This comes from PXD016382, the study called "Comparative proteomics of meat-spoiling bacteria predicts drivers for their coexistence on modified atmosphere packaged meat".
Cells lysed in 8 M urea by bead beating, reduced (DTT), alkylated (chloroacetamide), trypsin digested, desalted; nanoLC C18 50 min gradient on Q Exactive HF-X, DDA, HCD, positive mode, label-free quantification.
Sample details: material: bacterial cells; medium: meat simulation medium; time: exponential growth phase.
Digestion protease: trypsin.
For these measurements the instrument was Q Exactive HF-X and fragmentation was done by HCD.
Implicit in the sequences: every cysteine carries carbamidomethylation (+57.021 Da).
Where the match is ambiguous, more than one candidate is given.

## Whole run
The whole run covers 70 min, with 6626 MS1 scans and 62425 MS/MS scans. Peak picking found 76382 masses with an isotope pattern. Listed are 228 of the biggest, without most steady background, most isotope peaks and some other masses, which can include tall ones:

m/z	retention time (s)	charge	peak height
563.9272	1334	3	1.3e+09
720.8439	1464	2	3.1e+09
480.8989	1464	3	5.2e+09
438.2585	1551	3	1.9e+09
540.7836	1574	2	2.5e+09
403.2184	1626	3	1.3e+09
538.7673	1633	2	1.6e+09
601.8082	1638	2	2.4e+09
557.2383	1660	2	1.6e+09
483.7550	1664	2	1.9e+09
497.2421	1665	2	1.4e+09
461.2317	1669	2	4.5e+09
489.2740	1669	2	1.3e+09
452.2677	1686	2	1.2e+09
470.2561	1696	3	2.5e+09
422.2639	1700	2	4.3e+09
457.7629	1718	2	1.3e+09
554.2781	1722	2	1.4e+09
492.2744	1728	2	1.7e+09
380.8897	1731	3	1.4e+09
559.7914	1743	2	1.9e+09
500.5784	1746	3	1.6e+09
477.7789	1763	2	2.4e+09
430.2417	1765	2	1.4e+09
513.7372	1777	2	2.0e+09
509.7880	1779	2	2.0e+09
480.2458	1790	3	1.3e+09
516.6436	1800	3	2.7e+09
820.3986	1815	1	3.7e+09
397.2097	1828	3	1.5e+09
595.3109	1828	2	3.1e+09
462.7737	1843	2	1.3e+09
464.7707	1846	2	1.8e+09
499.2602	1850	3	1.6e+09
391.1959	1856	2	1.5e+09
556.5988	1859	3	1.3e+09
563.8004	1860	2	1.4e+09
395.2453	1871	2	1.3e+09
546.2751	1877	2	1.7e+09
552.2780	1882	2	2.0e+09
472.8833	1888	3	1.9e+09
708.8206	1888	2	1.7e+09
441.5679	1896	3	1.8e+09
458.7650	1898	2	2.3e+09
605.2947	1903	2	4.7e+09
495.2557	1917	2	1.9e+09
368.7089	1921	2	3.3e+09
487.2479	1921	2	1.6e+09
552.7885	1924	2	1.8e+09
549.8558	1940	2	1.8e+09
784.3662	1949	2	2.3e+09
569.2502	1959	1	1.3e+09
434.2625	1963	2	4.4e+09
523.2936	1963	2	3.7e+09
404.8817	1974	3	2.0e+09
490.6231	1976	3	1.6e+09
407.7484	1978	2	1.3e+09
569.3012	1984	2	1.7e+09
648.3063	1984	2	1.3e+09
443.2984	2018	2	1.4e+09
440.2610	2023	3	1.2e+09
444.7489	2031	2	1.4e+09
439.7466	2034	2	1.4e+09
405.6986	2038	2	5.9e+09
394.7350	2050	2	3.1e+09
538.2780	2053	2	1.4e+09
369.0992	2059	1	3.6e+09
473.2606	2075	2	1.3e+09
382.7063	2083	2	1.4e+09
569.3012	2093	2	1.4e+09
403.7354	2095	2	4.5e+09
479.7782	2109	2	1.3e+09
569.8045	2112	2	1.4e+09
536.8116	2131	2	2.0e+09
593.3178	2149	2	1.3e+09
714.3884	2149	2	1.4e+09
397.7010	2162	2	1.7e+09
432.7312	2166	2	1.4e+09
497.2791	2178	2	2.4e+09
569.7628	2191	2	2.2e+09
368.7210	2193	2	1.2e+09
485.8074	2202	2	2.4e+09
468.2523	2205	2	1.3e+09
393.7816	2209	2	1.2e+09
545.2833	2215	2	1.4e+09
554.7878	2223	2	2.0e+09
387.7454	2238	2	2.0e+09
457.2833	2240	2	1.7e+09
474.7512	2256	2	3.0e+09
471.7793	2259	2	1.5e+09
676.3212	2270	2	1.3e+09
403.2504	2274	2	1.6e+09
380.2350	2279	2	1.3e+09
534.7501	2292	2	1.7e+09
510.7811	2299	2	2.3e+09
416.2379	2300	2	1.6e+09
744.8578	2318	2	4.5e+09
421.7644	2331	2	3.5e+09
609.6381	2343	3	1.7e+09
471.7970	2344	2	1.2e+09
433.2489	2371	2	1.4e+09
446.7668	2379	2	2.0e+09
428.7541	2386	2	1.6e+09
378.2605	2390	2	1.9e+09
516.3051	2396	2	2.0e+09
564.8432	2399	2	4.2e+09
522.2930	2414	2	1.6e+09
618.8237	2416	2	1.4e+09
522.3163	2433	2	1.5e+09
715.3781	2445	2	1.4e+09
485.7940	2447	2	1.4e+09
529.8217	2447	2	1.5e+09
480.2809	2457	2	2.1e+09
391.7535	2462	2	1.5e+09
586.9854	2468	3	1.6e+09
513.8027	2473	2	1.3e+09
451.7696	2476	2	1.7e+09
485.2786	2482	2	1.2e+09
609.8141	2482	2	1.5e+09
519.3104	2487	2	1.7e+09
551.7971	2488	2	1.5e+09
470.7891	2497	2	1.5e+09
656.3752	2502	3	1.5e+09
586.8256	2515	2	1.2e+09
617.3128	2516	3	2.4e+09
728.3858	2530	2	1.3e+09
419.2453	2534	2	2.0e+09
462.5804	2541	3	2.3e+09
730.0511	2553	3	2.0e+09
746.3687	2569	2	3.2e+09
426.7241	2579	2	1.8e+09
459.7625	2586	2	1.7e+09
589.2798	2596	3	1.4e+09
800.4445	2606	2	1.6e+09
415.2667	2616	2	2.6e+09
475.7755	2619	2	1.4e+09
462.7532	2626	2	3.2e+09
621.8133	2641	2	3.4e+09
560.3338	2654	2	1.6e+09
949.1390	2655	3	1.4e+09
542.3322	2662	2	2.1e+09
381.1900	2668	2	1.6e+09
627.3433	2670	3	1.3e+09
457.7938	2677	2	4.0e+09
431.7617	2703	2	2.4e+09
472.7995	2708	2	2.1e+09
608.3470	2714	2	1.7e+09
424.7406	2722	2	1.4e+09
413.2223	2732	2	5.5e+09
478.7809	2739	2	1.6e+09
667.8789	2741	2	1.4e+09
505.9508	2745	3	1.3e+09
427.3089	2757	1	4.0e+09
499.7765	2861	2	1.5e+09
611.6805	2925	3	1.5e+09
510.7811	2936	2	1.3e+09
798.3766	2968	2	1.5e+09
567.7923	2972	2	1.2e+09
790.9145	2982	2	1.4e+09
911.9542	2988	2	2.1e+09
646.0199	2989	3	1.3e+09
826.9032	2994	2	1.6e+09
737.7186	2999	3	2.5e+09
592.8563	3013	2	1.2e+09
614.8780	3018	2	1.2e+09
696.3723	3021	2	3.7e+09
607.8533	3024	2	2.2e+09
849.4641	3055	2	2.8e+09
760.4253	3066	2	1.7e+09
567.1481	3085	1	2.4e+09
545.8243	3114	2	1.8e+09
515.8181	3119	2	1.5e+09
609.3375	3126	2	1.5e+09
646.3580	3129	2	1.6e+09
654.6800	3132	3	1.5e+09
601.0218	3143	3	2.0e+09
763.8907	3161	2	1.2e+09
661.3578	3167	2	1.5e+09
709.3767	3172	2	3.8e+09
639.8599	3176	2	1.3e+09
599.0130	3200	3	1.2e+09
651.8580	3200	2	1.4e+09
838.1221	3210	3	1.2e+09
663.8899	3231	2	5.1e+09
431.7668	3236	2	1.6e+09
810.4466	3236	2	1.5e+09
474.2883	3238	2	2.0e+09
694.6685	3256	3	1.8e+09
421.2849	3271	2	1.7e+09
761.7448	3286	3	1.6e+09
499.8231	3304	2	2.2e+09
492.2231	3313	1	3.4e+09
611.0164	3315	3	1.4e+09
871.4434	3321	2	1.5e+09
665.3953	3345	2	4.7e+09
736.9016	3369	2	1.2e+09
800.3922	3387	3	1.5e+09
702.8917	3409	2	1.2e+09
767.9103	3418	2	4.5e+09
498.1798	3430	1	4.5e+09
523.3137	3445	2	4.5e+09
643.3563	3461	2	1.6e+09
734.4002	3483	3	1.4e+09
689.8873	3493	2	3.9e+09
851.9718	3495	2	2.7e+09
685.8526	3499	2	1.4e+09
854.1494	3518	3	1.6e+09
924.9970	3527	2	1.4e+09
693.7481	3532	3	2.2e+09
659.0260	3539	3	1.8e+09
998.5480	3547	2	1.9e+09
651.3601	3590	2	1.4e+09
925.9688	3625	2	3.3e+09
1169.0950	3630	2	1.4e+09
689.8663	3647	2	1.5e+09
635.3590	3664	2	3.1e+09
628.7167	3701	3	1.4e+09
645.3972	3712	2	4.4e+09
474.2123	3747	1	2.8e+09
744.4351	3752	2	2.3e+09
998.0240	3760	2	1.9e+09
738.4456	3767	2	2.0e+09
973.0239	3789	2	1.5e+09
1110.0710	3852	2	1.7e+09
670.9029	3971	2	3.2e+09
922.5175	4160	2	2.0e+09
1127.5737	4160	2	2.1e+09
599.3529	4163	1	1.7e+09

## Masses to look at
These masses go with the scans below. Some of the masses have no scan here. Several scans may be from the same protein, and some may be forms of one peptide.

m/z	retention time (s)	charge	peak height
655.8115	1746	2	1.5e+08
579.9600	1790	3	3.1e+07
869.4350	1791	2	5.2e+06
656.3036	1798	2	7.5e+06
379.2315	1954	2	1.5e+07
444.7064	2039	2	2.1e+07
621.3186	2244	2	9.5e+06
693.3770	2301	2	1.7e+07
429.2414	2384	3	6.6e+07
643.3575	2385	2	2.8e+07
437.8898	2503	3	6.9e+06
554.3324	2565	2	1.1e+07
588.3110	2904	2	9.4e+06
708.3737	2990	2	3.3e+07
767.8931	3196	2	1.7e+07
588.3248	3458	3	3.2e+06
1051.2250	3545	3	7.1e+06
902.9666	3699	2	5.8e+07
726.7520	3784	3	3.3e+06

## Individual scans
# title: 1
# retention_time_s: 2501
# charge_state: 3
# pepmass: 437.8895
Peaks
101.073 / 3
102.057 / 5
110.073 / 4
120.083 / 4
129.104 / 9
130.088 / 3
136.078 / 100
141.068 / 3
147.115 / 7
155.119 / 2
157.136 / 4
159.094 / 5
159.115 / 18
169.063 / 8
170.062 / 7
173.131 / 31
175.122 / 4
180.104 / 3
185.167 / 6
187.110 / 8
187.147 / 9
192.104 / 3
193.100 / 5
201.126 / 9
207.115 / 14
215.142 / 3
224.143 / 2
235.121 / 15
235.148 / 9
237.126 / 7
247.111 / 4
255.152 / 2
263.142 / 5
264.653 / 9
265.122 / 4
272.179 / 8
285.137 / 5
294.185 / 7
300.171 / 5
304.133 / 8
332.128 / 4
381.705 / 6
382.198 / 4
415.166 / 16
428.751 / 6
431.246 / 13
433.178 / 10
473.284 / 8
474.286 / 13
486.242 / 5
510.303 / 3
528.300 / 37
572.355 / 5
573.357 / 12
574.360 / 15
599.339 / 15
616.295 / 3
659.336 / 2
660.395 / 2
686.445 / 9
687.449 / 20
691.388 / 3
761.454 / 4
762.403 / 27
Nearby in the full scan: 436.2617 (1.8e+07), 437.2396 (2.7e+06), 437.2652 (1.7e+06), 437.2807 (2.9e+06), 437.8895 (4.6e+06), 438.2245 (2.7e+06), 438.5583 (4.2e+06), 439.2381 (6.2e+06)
Identified fragments: a1 (102.057), imm H (110.073), imm F (120.083), y1-H2O (129.104), y1-NH3 (130.088), imm Y (136.078), y1 (147.115), b2-H2O (169.063), internal-TV-CO (173.131), internal-TV (201.126), internal-PH (235.121), internal-VY-CO (235.148), internal-YT-CO (237.126), internal-YT-H2O (247.111), internal-VY (263.142), y4++ (264.653), internal-YT (265.122), internal-HF (285.137), y2 (294.185), y5++ (300.171), b3-H2O (332.128), y6++ (381.705), y3 (431.246), b4-H2O (433.178), y4 (528.300), y5 (599.339), y6 (762.403)
Suggested sequence: EGYTVYAPHFK (confident, 99%)
From: Alpha/beta fold hydrolase (RAK27_00835, A0AAW9JUP3)

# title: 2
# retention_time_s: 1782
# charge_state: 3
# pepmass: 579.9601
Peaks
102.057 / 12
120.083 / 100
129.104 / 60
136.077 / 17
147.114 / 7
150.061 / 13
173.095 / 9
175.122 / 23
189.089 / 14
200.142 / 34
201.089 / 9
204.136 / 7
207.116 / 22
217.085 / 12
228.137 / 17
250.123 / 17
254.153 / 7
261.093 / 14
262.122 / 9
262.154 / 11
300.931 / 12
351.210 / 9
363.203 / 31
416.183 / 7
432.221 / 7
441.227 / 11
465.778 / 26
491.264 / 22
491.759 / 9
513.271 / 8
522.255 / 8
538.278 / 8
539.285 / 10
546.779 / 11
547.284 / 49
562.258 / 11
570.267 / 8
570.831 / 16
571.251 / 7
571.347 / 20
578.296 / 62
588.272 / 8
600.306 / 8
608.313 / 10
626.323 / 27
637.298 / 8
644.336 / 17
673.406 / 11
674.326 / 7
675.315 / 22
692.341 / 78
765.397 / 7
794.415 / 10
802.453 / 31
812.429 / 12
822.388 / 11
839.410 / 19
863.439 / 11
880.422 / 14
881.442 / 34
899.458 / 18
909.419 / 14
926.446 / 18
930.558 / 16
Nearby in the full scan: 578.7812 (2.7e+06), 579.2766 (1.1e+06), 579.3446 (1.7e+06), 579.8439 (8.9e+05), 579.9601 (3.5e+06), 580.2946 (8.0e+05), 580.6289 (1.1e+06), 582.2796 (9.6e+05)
Identified fragments: a1 (102.057), imm F (120.083), a2 (173.095), y1 (175.122), internal-TS (189.089), b2 (201.089), internal-ES (217.085), internal-FN (262.122), y2 (262.154), y3 (363.203), b9-H2O++ (441.227), y4 (491.264), b5-H2O (539.285), y5 (578.296), b6-H2O (626.323), b6 (644.336), y6-H2O (674.326), y6-NH3 (675.315), y6 (692.341), b8-H2O (794.415), b8 (812.429), y7-NH3 (822.388), y7 (839.410), b9-H2O (881.442), b9 (899.458), y8-NH3 (909.419), y8 (926.446)
Suggested sequence: EAVKESPASFNSQTSR (confident, 99%)
From: Nitroreductase family protein (RAK27_17615, A0AAW9JVB8)

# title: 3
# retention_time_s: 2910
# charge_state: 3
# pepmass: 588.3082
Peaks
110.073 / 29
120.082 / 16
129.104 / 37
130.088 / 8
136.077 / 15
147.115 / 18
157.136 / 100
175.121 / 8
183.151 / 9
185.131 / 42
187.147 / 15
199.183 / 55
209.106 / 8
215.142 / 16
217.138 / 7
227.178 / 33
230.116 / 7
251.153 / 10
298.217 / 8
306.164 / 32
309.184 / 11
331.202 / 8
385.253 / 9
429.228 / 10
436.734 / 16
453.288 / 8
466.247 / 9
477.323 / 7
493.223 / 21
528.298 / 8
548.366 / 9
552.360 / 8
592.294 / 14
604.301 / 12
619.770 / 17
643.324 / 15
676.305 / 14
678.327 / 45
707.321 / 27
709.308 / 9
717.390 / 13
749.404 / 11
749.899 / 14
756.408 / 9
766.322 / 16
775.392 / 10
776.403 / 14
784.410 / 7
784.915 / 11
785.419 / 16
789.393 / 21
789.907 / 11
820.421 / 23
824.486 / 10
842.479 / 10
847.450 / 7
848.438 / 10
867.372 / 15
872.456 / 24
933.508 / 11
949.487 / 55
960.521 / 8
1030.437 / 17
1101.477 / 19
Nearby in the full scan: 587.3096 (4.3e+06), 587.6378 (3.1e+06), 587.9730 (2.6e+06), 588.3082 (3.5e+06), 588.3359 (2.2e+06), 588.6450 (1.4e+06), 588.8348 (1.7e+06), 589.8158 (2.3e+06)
Identified fragments: imm H (110.073), imm Y (136.077), a2 (157.136), y1 (175.121), b2 (185.131), b3 (298.217), y2 (306.164), internal-LLLH (477.323), y11++ (619.770), y6 (709.308), y7 (766.322), y14++ (789.393), y8 (867.372), y9 (1030.437), y10 (1101.477)
Suggested sequence: AILLLHAYTGSSNDMR picked at isotope +1 (fairly confident, 90%)
From: Alpha/beta fold hydrolase (RAK27_00835, A0AAW9JUP3)

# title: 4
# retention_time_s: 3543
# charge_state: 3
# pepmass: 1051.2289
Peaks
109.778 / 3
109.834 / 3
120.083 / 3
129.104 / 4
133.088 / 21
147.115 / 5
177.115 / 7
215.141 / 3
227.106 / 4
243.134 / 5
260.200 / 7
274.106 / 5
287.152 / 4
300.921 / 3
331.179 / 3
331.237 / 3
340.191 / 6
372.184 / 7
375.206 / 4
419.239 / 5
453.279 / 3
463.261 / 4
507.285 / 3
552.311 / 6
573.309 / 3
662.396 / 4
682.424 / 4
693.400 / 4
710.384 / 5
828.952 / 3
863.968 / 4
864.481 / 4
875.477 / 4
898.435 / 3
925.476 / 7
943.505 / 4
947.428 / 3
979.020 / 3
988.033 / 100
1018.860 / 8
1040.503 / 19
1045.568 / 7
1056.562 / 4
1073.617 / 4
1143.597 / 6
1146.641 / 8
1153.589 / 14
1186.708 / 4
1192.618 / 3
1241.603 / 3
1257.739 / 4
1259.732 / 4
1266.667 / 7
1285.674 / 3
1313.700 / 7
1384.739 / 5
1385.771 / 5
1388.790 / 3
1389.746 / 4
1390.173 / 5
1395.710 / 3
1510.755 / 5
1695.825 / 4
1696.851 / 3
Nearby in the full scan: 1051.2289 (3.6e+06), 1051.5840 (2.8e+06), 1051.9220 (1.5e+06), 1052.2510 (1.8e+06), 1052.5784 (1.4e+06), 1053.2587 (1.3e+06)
Identified fragments: imm F (120.083), y1-H2O (129.104), y1 (147.115), y2 (260.200), b3 (340.191), b4 (453.279), y4 (552.311), b6 (682.424), b12++ (693.400), y6 (710.384), y8 (925.476), b17++ (943.505), y9 (1040.503), prec-NH3+++ (1045.568), b9 (1073.617), y10 (1153.589), b10 (1186.708), b11 (1257.739), y11 (1266.667), y12 (1395.710), y13 (1510.755), y15 (1695.825)
Suggested sequence: IPEITKPFFIAQAGQDELIDSQSAYELK (confident, 99%)
From: Alpha/beta fold hydrolase (RAK27_00835, A0AAW9JUP3)

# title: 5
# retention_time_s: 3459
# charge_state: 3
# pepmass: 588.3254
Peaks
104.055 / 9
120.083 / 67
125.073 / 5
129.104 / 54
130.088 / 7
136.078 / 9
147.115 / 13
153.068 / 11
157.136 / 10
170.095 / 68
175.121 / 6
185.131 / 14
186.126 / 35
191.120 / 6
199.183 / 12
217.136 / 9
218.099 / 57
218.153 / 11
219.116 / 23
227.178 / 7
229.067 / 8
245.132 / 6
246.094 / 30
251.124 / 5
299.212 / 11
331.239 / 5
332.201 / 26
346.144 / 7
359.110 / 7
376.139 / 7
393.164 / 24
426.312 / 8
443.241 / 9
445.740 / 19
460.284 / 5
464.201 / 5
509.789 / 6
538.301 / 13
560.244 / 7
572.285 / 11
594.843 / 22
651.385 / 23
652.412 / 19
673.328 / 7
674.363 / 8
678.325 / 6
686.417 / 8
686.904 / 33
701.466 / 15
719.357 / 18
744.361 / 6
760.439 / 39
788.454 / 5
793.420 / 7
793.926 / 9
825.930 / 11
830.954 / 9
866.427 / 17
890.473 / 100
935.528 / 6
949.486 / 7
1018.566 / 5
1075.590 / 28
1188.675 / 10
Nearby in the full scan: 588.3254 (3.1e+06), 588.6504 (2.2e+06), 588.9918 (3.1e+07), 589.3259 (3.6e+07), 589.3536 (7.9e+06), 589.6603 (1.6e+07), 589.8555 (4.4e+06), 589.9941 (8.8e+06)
Identified fragments: imm F (120.083), y1 (175.121), b4 (426.312), y4 (443.241), y5 (572.285), b6 (652.412), y6 (719.357), y7 (866.427)
Suggested sequence: KIALPEPFFFENGPR picked at isotope +1 (fairly confident, 90%)
From: Alpha/beta fold hydrolase (RAK27_00835, A0AAW9JUP3)

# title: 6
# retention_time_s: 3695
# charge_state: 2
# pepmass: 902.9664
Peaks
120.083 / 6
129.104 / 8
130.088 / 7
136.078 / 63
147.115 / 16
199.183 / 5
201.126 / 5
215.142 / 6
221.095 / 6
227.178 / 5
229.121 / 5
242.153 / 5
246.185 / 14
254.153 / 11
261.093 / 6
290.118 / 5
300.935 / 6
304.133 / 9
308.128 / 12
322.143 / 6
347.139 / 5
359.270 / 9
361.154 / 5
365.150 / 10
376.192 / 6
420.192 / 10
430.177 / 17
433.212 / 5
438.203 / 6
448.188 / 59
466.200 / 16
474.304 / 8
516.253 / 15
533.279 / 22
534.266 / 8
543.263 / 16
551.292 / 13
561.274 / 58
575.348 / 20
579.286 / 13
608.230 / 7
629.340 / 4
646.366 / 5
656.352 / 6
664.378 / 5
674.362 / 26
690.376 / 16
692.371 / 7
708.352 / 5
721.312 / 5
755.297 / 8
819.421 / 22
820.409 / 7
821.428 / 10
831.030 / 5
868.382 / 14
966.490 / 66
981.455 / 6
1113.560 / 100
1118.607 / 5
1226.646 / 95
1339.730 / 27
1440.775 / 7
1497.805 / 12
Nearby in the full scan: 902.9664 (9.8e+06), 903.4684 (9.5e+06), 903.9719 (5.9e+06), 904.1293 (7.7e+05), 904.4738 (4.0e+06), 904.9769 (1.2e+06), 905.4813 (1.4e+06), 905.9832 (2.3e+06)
Identified fragments: imm F (120.083), y1-H2O (129.104), y1-NH3 (130.088), imm Y (136.078), y1 (147.115), internal-IL-CO (199.183), internal-DI-CO (201.126), internal-TI (215.142), internal-GY (221.095), internal-IL (227.178), internal-DI (229.121), y2 (246.185), b3-H2O (290.118), internal-YGT-H2O (304.133), b3 (308.128), internal-YGT (322.143), b4-H2O (347.139), y3 (359.270), b4 (365.150), a5 (438.203), b5-H2O (448.188), b5 (466.200), a6 (551.292), b6-H2O (561.274), y5 (575.348), b6 (579.286), a7 (664.378), b7-H2O (674.362), y6 (690.376), b7 (692.371), y7 (819.421), b8-H2O (821.428), y8 (966.490), y9 (1113.560), y10 (1226.646), y11 (1339.730), y12 (1440.775), y13 (1497.805)
Suggested sequence: SGYGTILFFEDTDIVK (confident, 99%)
From: Nitroreductase family protein (RAK27_17615, A0AAW9JVB8)

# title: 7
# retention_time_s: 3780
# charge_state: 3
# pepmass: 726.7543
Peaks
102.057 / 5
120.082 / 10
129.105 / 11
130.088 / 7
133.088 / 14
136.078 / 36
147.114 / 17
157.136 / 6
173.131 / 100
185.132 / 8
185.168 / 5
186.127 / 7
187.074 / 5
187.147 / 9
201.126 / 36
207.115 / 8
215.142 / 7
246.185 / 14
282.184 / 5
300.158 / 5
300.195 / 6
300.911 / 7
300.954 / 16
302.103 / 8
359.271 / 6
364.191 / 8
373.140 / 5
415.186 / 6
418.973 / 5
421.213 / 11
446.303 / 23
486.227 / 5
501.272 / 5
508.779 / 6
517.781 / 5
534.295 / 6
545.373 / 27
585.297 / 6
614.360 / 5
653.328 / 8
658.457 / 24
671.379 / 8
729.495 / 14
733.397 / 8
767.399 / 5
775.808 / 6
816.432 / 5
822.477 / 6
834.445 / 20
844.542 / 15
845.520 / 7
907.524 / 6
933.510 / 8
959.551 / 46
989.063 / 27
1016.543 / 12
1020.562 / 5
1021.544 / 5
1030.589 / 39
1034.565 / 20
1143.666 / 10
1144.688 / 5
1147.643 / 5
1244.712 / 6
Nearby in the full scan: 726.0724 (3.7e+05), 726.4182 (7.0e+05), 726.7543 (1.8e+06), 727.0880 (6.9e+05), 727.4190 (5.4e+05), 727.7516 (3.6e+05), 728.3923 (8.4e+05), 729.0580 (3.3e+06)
Identified fragments: y1-H2O (129.105), y1-NH3 (130.088), imm Y (136.078), y1 (147.114), internal-LA-CO (157.136), a2 (173.131), internal-LA (185.132), internal-GK (186.127), internal-AD (187.074), b2 (201.126), y4-NH3++ (215.142), y2 (246.185), internal-IVS-H2O (282.184), internal-LAD (300.158), internal-IVS (300.195), internal-ADD (302.103), y3 (359.271), b3 (364.191), internal-ADDA (373.140), internal-LADD (415.186), b4 (421.213), y4 (446.303), b10-H2O++ (508.779), b10++ (517.781), b5 (534.295), y5 (545.373), y12-NH3++ (614.360), y6 (658.457), y7 (729.495), b8-H2O (816.432), y16++ (822.477), b8 (834.445), y18++ (907.524), b9 (933.510), y9 (959.551), y19++ (989.063), b10-H2O (1016.543), y10 (1030.589), b10 (1034.565), y11 (1143.666), b11 (1147.643), y12 (1244.712)
Suggested sequence: SIYGIGKDVTLADDAIVSLVK picked at isotope +1 (confident, 99%)
From: Nitroreductase family protein (RAK27_17615, A0AAW9JVB8)

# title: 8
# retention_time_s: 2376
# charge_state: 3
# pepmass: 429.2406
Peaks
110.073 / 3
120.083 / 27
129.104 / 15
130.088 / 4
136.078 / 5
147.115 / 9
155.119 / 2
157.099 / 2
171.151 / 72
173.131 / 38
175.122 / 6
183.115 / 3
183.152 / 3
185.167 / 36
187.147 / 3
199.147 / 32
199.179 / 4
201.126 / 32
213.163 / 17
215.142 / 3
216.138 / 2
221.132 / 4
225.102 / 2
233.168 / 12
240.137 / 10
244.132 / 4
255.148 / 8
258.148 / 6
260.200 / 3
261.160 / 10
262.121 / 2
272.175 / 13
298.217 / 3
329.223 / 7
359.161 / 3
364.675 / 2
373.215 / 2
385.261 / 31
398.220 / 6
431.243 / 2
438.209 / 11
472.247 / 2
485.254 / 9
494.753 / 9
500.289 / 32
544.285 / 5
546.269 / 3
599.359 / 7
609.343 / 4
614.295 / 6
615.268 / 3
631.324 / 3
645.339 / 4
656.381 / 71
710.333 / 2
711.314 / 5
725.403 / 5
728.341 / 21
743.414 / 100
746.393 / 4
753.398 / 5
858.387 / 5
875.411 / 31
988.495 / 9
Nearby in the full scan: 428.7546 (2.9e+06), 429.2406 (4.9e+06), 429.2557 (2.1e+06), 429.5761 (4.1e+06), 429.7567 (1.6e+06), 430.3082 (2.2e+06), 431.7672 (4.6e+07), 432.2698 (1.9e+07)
Identified fragments: imm H (110.073), imm F (120.083), y1-H2O (129.104), y1-NH3 (130.088), y1 (147.115), a2 (171.151), b2 (199.147), y2-NH3 (244.132), y2 (261.160), b3 (298.217), y6++ (364.675), y3 (398.220), y7++ (438.209), y4 (485.254), y8++ (494.753), y9++ (544.285), y5 (614.295), y6-H2O (710.333), y6-NH3 (711.314), y6 (728.341), y7-NH3 (858.387), y7 (875.411), y8 (988.495)
Suggested sequence: VVVLFNESHNK (confident, 99%)
From: Nitroreductase family protein (RAK27_17615, A0AAW9JVB8)
Probable co-eluting peptide: ISGVDIPR [z=2] - y1 (175.122), b2 (201.126), b3 (258.148), y2 (272.175), y3 (385.261), b5 (472.247), y4 (500.289), y5 (599.359), y6 (656.381), y7 (743.414)

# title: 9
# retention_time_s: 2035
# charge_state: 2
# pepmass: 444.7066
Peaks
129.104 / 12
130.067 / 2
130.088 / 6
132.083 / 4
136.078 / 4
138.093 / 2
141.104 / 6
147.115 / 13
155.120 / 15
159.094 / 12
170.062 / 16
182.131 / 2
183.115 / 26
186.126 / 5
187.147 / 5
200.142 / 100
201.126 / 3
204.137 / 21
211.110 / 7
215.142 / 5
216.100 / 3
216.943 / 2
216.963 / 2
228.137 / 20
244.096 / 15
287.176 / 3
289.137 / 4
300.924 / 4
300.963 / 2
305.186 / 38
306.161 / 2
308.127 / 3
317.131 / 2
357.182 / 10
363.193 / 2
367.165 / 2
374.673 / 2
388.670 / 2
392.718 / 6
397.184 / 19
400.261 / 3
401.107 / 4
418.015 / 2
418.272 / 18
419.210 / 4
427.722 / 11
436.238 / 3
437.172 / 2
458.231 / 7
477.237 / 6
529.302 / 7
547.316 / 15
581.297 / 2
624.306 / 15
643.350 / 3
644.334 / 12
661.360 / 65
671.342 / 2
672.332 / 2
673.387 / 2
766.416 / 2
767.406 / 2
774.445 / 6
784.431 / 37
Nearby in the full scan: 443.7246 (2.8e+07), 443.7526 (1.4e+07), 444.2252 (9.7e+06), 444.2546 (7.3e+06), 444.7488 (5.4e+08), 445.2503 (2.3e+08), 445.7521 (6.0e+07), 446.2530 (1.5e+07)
Identified fragments: none made
Suggested sequence: no peptide assigned

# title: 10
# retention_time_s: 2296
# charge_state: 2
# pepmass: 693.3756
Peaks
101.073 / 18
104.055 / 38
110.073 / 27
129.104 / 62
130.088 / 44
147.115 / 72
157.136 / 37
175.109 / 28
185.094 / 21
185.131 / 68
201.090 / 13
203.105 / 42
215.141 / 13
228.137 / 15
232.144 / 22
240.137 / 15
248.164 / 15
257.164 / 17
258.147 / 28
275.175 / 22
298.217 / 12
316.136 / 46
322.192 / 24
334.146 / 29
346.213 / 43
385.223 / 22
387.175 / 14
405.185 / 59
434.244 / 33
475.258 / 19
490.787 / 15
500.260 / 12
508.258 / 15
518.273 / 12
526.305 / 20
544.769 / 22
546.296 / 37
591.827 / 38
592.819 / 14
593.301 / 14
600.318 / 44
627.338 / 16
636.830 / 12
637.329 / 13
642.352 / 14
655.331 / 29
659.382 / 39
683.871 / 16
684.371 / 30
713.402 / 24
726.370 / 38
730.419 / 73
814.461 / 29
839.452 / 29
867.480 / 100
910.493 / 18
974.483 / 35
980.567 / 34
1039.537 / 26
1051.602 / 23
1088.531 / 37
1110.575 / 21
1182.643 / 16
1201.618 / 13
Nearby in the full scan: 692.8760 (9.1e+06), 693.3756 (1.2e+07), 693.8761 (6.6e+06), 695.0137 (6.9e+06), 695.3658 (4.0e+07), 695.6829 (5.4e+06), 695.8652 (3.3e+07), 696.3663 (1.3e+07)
Identified fragments: y1-H2O (129.104), y1-NH3 (130.088), y1 (147.115), a2 (157.136), b2 (185.131), y2-H2O (258.147), b3 (298.217), y9++ (544.769), prec-H2O++ (684.371), y6-NH3 (713.402), y6 (730.419), y8 (974.483), y9 (1088.531), b10 (1110.575), y10 (1201.618)
Suggested sequence: AILNDENIINEK (fairly confident, 90%)
From: Uncharacterized protein (CNY62_05365, A0A1D2LNG6, Brochothrix thermosphacta)
Probable co-eluting peptide: TTMALHAIAEAQK [z=2] - b2 (203.105), y2 (275.175), b3 (334.146), y3 (346.213), b4 (405.185), y4 (475.258), b5 (518.273), y5 (546.296), b6 (655.331), y6 (659.382), b7 (726.370), b8 (839.452), y8 (867.480), b9 (910.493), y9 (980.567), b10 (1039.537), y10 (1051.602), y11 (1182.643)

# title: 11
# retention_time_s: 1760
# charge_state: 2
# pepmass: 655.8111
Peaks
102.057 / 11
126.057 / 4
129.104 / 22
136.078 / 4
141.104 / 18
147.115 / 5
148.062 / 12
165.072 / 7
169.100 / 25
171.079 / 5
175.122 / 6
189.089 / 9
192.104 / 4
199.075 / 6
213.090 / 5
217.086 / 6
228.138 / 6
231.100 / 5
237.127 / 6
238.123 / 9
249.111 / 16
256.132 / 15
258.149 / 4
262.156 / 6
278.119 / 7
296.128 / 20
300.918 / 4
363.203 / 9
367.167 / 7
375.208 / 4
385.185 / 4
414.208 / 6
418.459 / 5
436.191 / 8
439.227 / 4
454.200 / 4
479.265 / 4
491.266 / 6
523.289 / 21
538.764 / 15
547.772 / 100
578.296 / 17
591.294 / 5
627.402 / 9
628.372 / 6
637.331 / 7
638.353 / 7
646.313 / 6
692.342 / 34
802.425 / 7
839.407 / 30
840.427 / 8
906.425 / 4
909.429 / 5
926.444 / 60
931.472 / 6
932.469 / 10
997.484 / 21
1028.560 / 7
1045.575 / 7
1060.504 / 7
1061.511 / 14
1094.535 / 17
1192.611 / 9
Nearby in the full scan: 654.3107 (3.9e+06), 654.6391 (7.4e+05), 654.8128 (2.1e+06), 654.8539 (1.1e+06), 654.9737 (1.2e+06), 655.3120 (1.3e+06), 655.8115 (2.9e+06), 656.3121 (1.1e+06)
Against scan 2, the neutral mass is about 427.25 Da lighter. Shared peaks include scan 2's y1, y2, y3, y4, y5, y6, y7 and y8. Moved by the same mass: scan 2's b6 to 217.086 (b2 here).
Identified fragments: a1 (102.057), internal-PA-CO (141.104), internal-PA (169.100), y1 (175.122), a2 (189.089), b2-H2O (199.075), b2 (217.086), internal-SPA-H2O (238.123), internal-SPA (256.132), y2 (262.156), b3-H2O (296.128), y3 (363.203), b4-H2O (367.167), internal-SFNS (436.191), b5-H2O (454.200), y4 (491.266), y10-H2O++ (538.764), y10++ (547.772), y5 (578.296), y11++ (591.294), y6 (692.342), y7 (839.407), y8-NH3 (909.429), y8 (926.444), y9 (997.484), y10 (1094.535)
Suggested sequence: ESPASFNSQTSR (confident, 99%)
From: Nitroreductase family protein (RAK27_17615, A0AAW9JVB8)

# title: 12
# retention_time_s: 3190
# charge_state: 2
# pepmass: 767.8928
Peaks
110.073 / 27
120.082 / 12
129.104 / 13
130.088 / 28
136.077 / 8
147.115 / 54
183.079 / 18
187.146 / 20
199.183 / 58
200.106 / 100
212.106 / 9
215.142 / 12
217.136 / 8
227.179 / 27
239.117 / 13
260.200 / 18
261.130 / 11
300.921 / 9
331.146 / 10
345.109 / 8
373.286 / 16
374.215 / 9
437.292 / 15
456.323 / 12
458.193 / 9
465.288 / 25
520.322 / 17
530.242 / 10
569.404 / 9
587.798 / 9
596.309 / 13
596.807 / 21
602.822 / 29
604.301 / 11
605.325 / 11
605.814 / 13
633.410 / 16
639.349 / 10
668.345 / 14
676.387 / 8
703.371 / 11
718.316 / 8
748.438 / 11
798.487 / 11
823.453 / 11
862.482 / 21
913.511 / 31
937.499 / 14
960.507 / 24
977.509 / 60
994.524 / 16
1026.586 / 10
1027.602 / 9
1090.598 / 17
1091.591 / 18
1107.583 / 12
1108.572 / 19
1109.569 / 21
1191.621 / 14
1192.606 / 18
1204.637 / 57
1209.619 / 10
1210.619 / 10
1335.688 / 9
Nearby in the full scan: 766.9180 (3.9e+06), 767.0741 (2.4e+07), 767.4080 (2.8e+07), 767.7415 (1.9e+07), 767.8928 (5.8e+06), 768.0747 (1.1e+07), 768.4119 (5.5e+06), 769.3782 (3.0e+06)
Identified fragments: imm F (120.082), y1-H2O (129.104), y1-NH3 (130.088), y1 (147.115), b2-NH3 (183.079), b2 (200.106), b3 (331.146), y12++ (602.822), y6 (604.301), y13++ (668.345), y7 (703.371), y10 (960.507), y11 (1107.583), y12 (1204.637), y13 (1335.688)
Suggested sequence: AQMPFGSIVAEAGEK (confident, 99%)
From: Nitroreductase family protein (RAK27_17615, A0AAW9JVB8)
Probable co-eluting peptide: IITHPNFNGNTLDNDIM[Oxidation]LIK [z=3] - b2 (227.179), y2 (260.200), y3 (373.286), b4 (465.288), y4 (520.322), y5 (633.410), b6 (676.387), y6 (748.438), b7 (823.453), y7 (862.482), b8 (937.499), y8 (977.509), b9 (994.524), y9 (1090.598), b10 (1108.572), b11 (1209.619)

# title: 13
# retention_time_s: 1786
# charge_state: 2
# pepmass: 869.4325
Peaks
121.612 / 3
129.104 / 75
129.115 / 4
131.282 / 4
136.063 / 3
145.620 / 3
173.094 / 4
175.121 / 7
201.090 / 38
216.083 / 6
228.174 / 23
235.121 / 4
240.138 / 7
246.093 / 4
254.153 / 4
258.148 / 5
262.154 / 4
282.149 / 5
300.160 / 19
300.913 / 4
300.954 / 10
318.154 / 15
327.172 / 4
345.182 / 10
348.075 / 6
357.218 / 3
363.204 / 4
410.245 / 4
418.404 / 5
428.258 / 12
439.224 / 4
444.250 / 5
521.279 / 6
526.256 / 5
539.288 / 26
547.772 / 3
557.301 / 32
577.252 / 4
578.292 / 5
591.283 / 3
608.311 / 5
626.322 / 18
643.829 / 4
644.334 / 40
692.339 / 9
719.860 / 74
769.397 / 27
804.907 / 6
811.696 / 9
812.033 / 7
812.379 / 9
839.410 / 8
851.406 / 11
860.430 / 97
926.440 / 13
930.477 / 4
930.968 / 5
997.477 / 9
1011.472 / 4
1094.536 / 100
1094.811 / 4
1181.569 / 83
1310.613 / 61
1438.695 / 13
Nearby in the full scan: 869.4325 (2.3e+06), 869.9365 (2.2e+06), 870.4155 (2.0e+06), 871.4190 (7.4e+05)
Same neutral mass as scan 2, in a different charge state and at about the same time. The peaks in common include that scan's b6, y1, y2, y3, y5, y6, y7 and y8.
Identified fragments: imm R (129.115), a2 (173.094), y1 (175.121), b2 (201.090), internal-VK (228.174), internal-KE-H2O (240.138), internal-KE (258.148), y2 (262.154), b3-H2O (282.149), b3 (300.160), internal-KES-H2O (327.172), internal-KES (345.182), internal-VKE (357.218), y3 (363.204), b4-H2O (410.245), b4 (428.258), internal-VKES (444.250), b5-H2O (539.288), y10++ (547.772), b5 (557.301), y5 (578.292), y11++ (591.283), b6-H2O (626.322), b6 (644.334), y6 (692.339), y13++ (719.860), y14++ (769.397), y15++ (804.907), y7 (839.410), prec-H2O++ (860.430), y8 (926.440), y9 (997.477), y10 (1094.536), y11 (1181.569), y12 (1310.613), y13 (1438.695)
Suggested sequence: EAVKESPASFNSQTSR (confident, 99%)
From: Nitroreductase family protein (RAK27_17615, A0AAW9JVB8)

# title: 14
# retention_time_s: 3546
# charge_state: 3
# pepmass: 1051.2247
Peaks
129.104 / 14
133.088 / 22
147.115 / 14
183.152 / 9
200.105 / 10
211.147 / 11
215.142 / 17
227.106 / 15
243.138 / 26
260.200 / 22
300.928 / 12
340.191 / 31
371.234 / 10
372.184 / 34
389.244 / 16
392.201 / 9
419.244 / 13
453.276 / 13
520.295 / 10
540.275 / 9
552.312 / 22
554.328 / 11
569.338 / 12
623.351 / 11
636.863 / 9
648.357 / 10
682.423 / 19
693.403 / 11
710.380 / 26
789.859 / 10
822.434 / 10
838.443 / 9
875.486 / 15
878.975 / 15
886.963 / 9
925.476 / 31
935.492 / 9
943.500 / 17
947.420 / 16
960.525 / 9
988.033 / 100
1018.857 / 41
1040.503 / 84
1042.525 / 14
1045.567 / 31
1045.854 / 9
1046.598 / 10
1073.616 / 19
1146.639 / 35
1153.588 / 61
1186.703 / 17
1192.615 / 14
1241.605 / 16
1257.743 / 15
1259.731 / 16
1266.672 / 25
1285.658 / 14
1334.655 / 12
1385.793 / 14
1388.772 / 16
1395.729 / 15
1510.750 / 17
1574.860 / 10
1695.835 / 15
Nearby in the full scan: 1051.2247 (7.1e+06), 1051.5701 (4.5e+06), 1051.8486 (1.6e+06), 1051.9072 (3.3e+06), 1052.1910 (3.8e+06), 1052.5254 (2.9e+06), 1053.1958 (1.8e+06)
Same precursor as scan 4 and at about the same time. Shared peaks include scan 4's y6, y8, y9, y10, y11, y12, y13 and y15.
Identified fragments: y1-H2O (129.104), y1 (147.115), a2 (183.152), internal-AQ (200.105), b2 (211.147), internal-IT (215.142), internal-PE (227.106), internal-EI (243.138), y2 (260.200), b3 (340.191), y3-H2O (371.234), y3 (389.244), internal-PFF (392.201), b4 (453.276), internal-KPFF (520.295), y4 (552.312), b5 (554.328), internal-PEITK (569.338), y5 (623.351), b6 (682.423), b12++ (693.403), y6 (710.380), y7 (838.443), b16++ (878.975), y8 (925.476), b17++ (943.500), y9 (1040.503), b9 (1073.616), y10 (1153.588), b10 (1186.703), b11 (1257.743), y11 (1266.672), b12 (1385.793), y12 (1395.729), y13 (1510.750), y15 (1695.835)
Suggested sequence: IPEITKPFFIAQAGQDELIDSQSAYELK (confident, 99%)
From: Alpha/beta fold hydrolase (RAK27_00835, A0AAW9JUP3)

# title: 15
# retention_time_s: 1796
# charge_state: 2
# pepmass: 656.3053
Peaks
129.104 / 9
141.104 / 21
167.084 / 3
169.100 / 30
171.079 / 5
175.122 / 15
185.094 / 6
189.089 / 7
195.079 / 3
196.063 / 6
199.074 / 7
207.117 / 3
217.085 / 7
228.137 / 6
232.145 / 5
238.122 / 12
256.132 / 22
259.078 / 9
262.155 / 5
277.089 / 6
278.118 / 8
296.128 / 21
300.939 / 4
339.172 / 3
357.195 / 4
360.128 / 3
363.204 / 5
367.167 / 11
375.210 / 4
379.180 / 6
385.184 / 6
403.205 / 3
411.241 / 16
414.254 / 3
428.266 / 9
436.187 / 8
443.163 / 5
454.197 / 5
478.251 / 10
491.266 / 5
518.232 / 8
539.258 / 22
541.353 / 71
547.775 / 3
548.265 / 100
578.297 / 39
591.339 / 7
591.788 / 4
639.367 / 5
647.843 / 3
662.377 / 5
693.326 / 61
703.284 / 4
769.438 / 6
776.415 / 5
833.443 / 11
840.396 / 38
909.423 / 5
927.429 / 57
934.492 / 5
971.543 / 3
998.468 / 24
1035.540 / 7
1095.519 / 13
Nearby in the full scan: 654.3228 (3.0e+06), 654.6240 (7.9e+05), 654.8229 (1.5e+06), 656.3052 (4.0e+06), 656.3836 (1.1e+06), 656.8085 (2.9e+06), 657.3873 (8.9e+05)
Against scan 11, this peptide measures about 0.99 Da heavier. The peaks in common include scan 11's b2, y1, y2, y3, y4 and y5. Moved by the same mass: that scan's y6 to 693.326, y7 to 840.396, y8 to 927.429, y9 to 998.468, y10 to 1095.519.
Identified fragments: internal-PA-CO (141.104), internal-SP-H2O (167.084), internal-PA (169.100), y1 (175.122), internal-SP (185.094), a2 (189.089), b2-H2O (199.074), b2 (217.085), internal-SPA-H2O (238.122), internal-SPA (256.132), y2 (262.155), b3-H2O (296.128), y3 (363.204), b4-H2O (367.167), internal-PASF (403.205), b5-H2O (454.197), y4 (491.266), internal-PASFN[Deamidated] (518.232), y10-H2O++ (539.258), y10++ (548.265), y5 (578.297), y6 (693.326), y7 (840.396), y8-H2O (909.423), y8 (927.429), y9 (998.468), y10 (1095.519)
Suggested sequence: ESPASFN[Deamidated]SQTSR (confident, 99%)
From: Nitroreductase family protein (RAK27_17615, A0AAW9JVB8)

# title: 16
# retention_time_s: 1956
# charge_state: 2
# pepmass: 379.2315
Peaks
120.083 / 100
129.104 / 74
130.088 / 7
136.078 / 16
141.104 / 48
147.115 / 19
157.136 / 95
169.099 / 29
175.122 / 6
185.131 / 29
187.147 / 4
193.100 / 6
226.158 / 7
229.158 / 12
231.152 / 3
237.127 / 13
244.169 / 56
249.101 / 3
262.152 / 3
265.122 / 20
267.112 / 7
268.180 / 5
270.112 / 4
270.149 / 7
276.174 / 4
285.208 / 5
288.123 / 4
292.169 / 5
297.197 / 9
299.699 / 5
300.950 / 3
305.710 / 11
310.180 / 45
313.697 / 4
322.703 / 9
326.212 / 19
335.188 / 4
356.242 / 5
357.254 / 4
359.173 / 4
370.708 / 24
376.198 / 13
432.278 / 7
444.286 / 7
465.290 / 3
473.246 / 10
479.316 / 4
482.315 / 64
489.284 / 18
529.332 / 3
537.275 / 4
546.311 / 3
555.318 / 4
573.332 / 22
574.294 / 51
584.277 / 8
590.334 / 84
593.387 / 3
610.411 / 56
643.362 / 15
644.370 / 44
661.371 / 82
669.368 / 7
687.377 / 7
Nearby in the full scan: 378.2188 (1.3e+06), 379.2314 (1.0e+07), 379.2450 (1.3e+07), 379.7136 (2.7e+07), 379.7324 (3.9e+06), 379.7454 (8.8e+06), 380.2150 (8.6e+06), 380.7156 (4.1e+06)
Identified fragments: y1-H2O (129.104), y1-NH3 (130.088), y1 (147.115), a2 (157.136), b2 (185.131), y2-H2O (226.158), y2 (244.169), internal-AES-H2O (270.112), internal-AES (288.123), y3 (357.254), y4 (444.286), y5-H2O (555.318), y5 (573.332), y6 (644.370)
Suggested sequence: IAESLPK (confident, 99%)
From: Alpha/beta fold hydrolase (RAK27_00835, A0AAW9JUP3)

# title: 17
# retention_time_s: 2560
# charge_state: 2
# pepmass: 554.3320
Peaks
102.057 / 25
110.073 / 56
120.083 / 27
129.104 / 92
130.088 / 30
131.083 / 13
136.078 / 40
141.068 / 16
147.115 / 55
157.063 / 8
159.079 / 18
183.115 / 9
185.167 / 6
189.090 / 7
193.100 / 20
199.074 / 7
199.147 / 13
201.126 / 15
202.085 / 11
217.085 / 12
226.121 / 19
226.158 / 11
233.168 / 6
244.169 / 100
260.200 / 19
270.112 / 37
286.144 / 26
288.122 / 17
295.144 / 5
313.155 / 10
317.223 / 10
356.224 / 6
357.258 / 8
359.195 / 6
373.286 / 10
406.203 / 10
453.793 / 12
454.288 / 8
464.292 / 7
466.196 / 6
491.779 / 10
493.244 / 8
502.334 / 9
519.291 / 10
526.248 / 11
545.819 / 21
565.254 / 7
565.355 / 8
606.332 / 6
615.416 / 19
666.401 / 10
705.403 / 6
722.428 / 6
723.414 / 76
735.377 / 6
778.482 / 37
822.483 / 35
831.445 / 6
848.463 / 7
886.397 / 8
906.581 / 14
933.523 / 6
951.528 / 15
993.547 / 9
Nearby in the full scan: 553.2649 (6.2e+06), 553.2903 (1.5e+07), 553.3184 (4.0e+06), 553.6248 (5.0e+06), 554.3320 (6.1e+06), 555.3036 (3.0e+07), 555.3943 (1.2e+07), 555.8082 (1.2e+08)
Identified fragments: imm E (102.057), y1-H2O (129.104), y1-NH3 (130.088), imm Y (136.078), y1 (147.115), b2 (202.085), y2 (260.200), b3-NH3 (313.155), internal-IEL (356.224), y3 (373.286), internal-YIE (406.203), y7++ (453.793), b4 (493.244), y4 (502.334), internal-YIEL (519.291), prec-NH3++ (545.819), b5 (606.332), y5 (615.416), b6 (735.377), y6 (778.482), b7 (848.463), y7 (906.581)
Suggested sequence: SNKYIELLK (confident, 99%)
From: Nitroreductase family protein (RAK27_17615, A0AAW9JVB8)
Probable co-eluting peptide: ASEVGTTFGIK [z=2] - b2 (159.079), b3 (288.122), y3 (317.223), y4 (464.292), y7 (723.414), y8 (822.483), y9 (951.528)

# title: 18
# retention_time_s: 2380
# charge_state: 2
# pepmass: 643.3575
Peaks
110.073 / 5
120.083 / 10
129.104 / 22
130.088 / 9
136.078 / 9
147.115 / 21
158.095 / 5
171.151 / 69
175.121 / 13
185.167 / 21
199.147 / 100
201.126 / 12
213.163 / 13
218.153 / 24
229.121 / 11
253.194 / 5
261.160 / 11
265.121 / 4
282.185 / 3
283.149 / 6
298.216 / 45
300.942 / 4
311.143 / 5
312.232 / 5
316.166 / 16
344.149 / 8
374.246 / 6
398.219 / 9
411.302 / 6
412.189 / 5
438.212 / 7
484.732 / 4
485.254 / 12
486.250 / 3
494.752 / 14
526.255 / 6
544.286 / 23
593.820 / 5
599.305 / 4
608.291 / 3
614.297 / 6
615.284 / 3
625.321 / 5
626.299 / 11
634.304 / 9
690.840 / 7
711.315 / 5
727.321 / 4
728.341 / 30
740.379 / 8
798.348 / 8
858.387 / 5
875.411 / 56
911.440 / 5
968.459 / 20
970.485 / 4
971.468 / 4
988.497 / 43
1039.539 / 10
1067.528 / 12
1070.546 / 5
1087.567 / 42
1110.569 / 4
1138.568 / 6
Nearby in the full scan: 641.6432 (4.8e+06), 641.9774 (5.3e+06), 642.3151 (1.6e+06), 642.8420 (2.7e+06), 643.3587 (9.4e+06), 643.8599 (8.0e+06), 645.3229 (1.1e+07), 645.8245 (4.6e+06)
Same neutral mass as scan 8, at another charge and at about the same time. The peaks in common include scan 8's y4, y5, y6, y7, y7++, y8, y8++ and y9++.
Identified fragments: imm H (110.073), imm F (120.083), y1-H2O (129.104), y1-NH3 (130.088), y1 (147.115), a2 (171.151), internal-VL-CO (185.167), b2 (199.147), internal-VL (213.163), y2 (261.160), b3 (298.216), internal-VVL (312.232), y3 (398.219), b4 (411.302), y7++ (438.212), y4 (485.254), y8++ (494.752), y9++ (544.286), y10++ (593.820), y5 (614.297), y6-NH3 (711.315), y6 (728.341), y7-NH3 (858.387), y7 (875.411), y8-H2O (970.485), y8-NH3 (971.468), y8 (988.497), y9-NH3 (1070.546), y9 (1087.567)
Suggested sequence: VVVLFNESHNK (confident, 99%)
From: Nitroreductase family protein (RAK27_17615, A0AAW9JVB8)
Probable co-eluting peptide: RDYYEALGVAK [z=2] - y2 (218.153), y4 (374.246), b6 (798.348), b7 (911.440), b8 (968.459), b9 (1067.528), b10 (1138.568)

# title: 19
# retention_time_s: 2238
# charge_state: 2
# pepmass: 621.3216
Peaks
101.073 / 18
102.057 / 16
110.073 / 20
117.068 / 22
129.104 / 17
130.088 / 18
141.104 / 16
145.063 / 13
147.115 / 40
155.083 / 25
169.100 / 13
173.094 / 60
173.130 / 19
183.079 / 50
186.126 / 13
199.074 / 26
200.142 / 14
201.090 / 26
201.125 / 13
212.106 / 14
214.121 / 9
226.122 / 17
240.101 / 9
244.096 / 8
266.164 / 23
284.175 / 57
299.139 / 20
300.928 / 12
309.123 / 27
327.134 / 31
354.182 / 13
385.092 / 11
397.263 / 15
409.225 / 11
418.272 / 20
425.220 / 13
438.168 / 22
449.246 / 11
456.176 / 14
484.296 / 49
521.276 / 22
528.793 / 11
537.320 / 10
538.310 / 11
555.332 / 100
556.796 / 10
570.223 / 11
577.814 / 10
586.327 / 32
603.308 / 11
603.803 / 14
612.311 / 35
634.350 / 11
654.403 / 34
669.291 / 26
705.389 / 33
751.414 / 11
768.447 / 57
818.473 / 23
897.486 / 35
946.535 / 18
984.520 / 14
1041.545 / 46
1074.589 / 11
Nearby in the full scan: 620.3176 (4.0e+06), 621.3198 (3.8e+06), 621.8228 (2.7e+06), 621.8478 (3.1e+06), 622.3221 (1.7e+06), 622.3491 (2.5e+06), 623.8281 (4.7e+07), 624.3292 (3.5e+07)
Identified fragments: none made
Suggested sequence: unknown

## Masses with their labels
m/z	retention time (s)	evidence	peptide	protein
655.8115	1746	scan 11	ESPASFNSQTSR	Nitroreductase family protein (A0AAW9JVB8)
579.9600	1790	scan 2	EAVKESPASFNSQTSR	Nitroreductase family protein (A0AAW9JVB8)
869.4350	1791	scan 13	EAVKESPASFNSQTSR	Nitroreductase family protein (A0AAW9JVB8)
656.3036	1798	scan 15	ESPASFN[Deamidated]SQTSR	Nitroreductase family protein (A0AAW9JVB8)
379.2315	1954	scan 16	IAESLPK	Alpha/beta fold hydrolase (A0AAW9JUP3)
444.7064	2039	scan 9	unassigned	-
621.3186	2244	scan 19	unassigned	-
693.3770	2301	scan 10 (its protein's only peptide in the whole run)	AILNDENIINEK	Uncharacterized protein (A0A1D2LNG6) (rests on one peptide)
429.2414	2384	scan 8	VVVLFNESHNK	Nitroreductase family protein (A0AAW9JVB8)
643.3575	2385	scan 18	VVVLFNESHNK	Nitroreductase family protein (A0AAW9JVB8)
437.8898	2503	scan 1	EGYTVYAPHFK	Alpha/beta fold hydrolase (A0AAW9JUP3)
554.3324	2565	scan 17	SNKYIELLK	Nitroreductase family protein (A0AAW9JVB8)
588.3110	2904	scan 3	AILLLHAYTGSSNDMR picked at isotope +1	Alpha/beta fold hydrolase (A0AAW9JUP3)
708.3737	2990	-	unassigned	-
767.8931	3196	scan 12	AQMPFGSIVAEAGEK	Nitroreductase family protein (A0AAW9JVB8)
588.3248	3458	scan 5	KIALPEPFFFENGPR picked at isotope +1	Alpha/beta fold hydrolase (A0AAW9JUP3)
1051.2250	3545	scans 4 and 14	IPEITKPFFIAQAGQDELIDSQSAYELK	Alpha/beta fold hydrolase (A0AAW9JUP3)
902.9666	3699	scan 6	SGYGTILFFEDTDIVK	Nitroreductase family protein (A0AAW9JVB8)
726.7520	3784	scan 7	SIYGIGKDVTLADDAIVSLVK picked at isotope +1	Nitroreductase family protein (A0AAW9JVB8)

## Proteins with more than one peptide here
- Scans 1, 3, 4, 5, 14 and 16: 5 peptides of Alpha/beta fold hydrolase (RAK27_00835, A0AAW9JUP3). These scans cover residues 3-33, 42-52, 150-156 and 179-206 of its 251 residues.
- Scans 2, 6, 7, 8, 11, 12, 13, 15, 17 and 18: 7 peptides of Nitroreductase family protein (RAK27_17615, A0AAW9JVB8). These scans cover residues 2-10, 14-61, 91-106 and 172-186 of its 199 residues.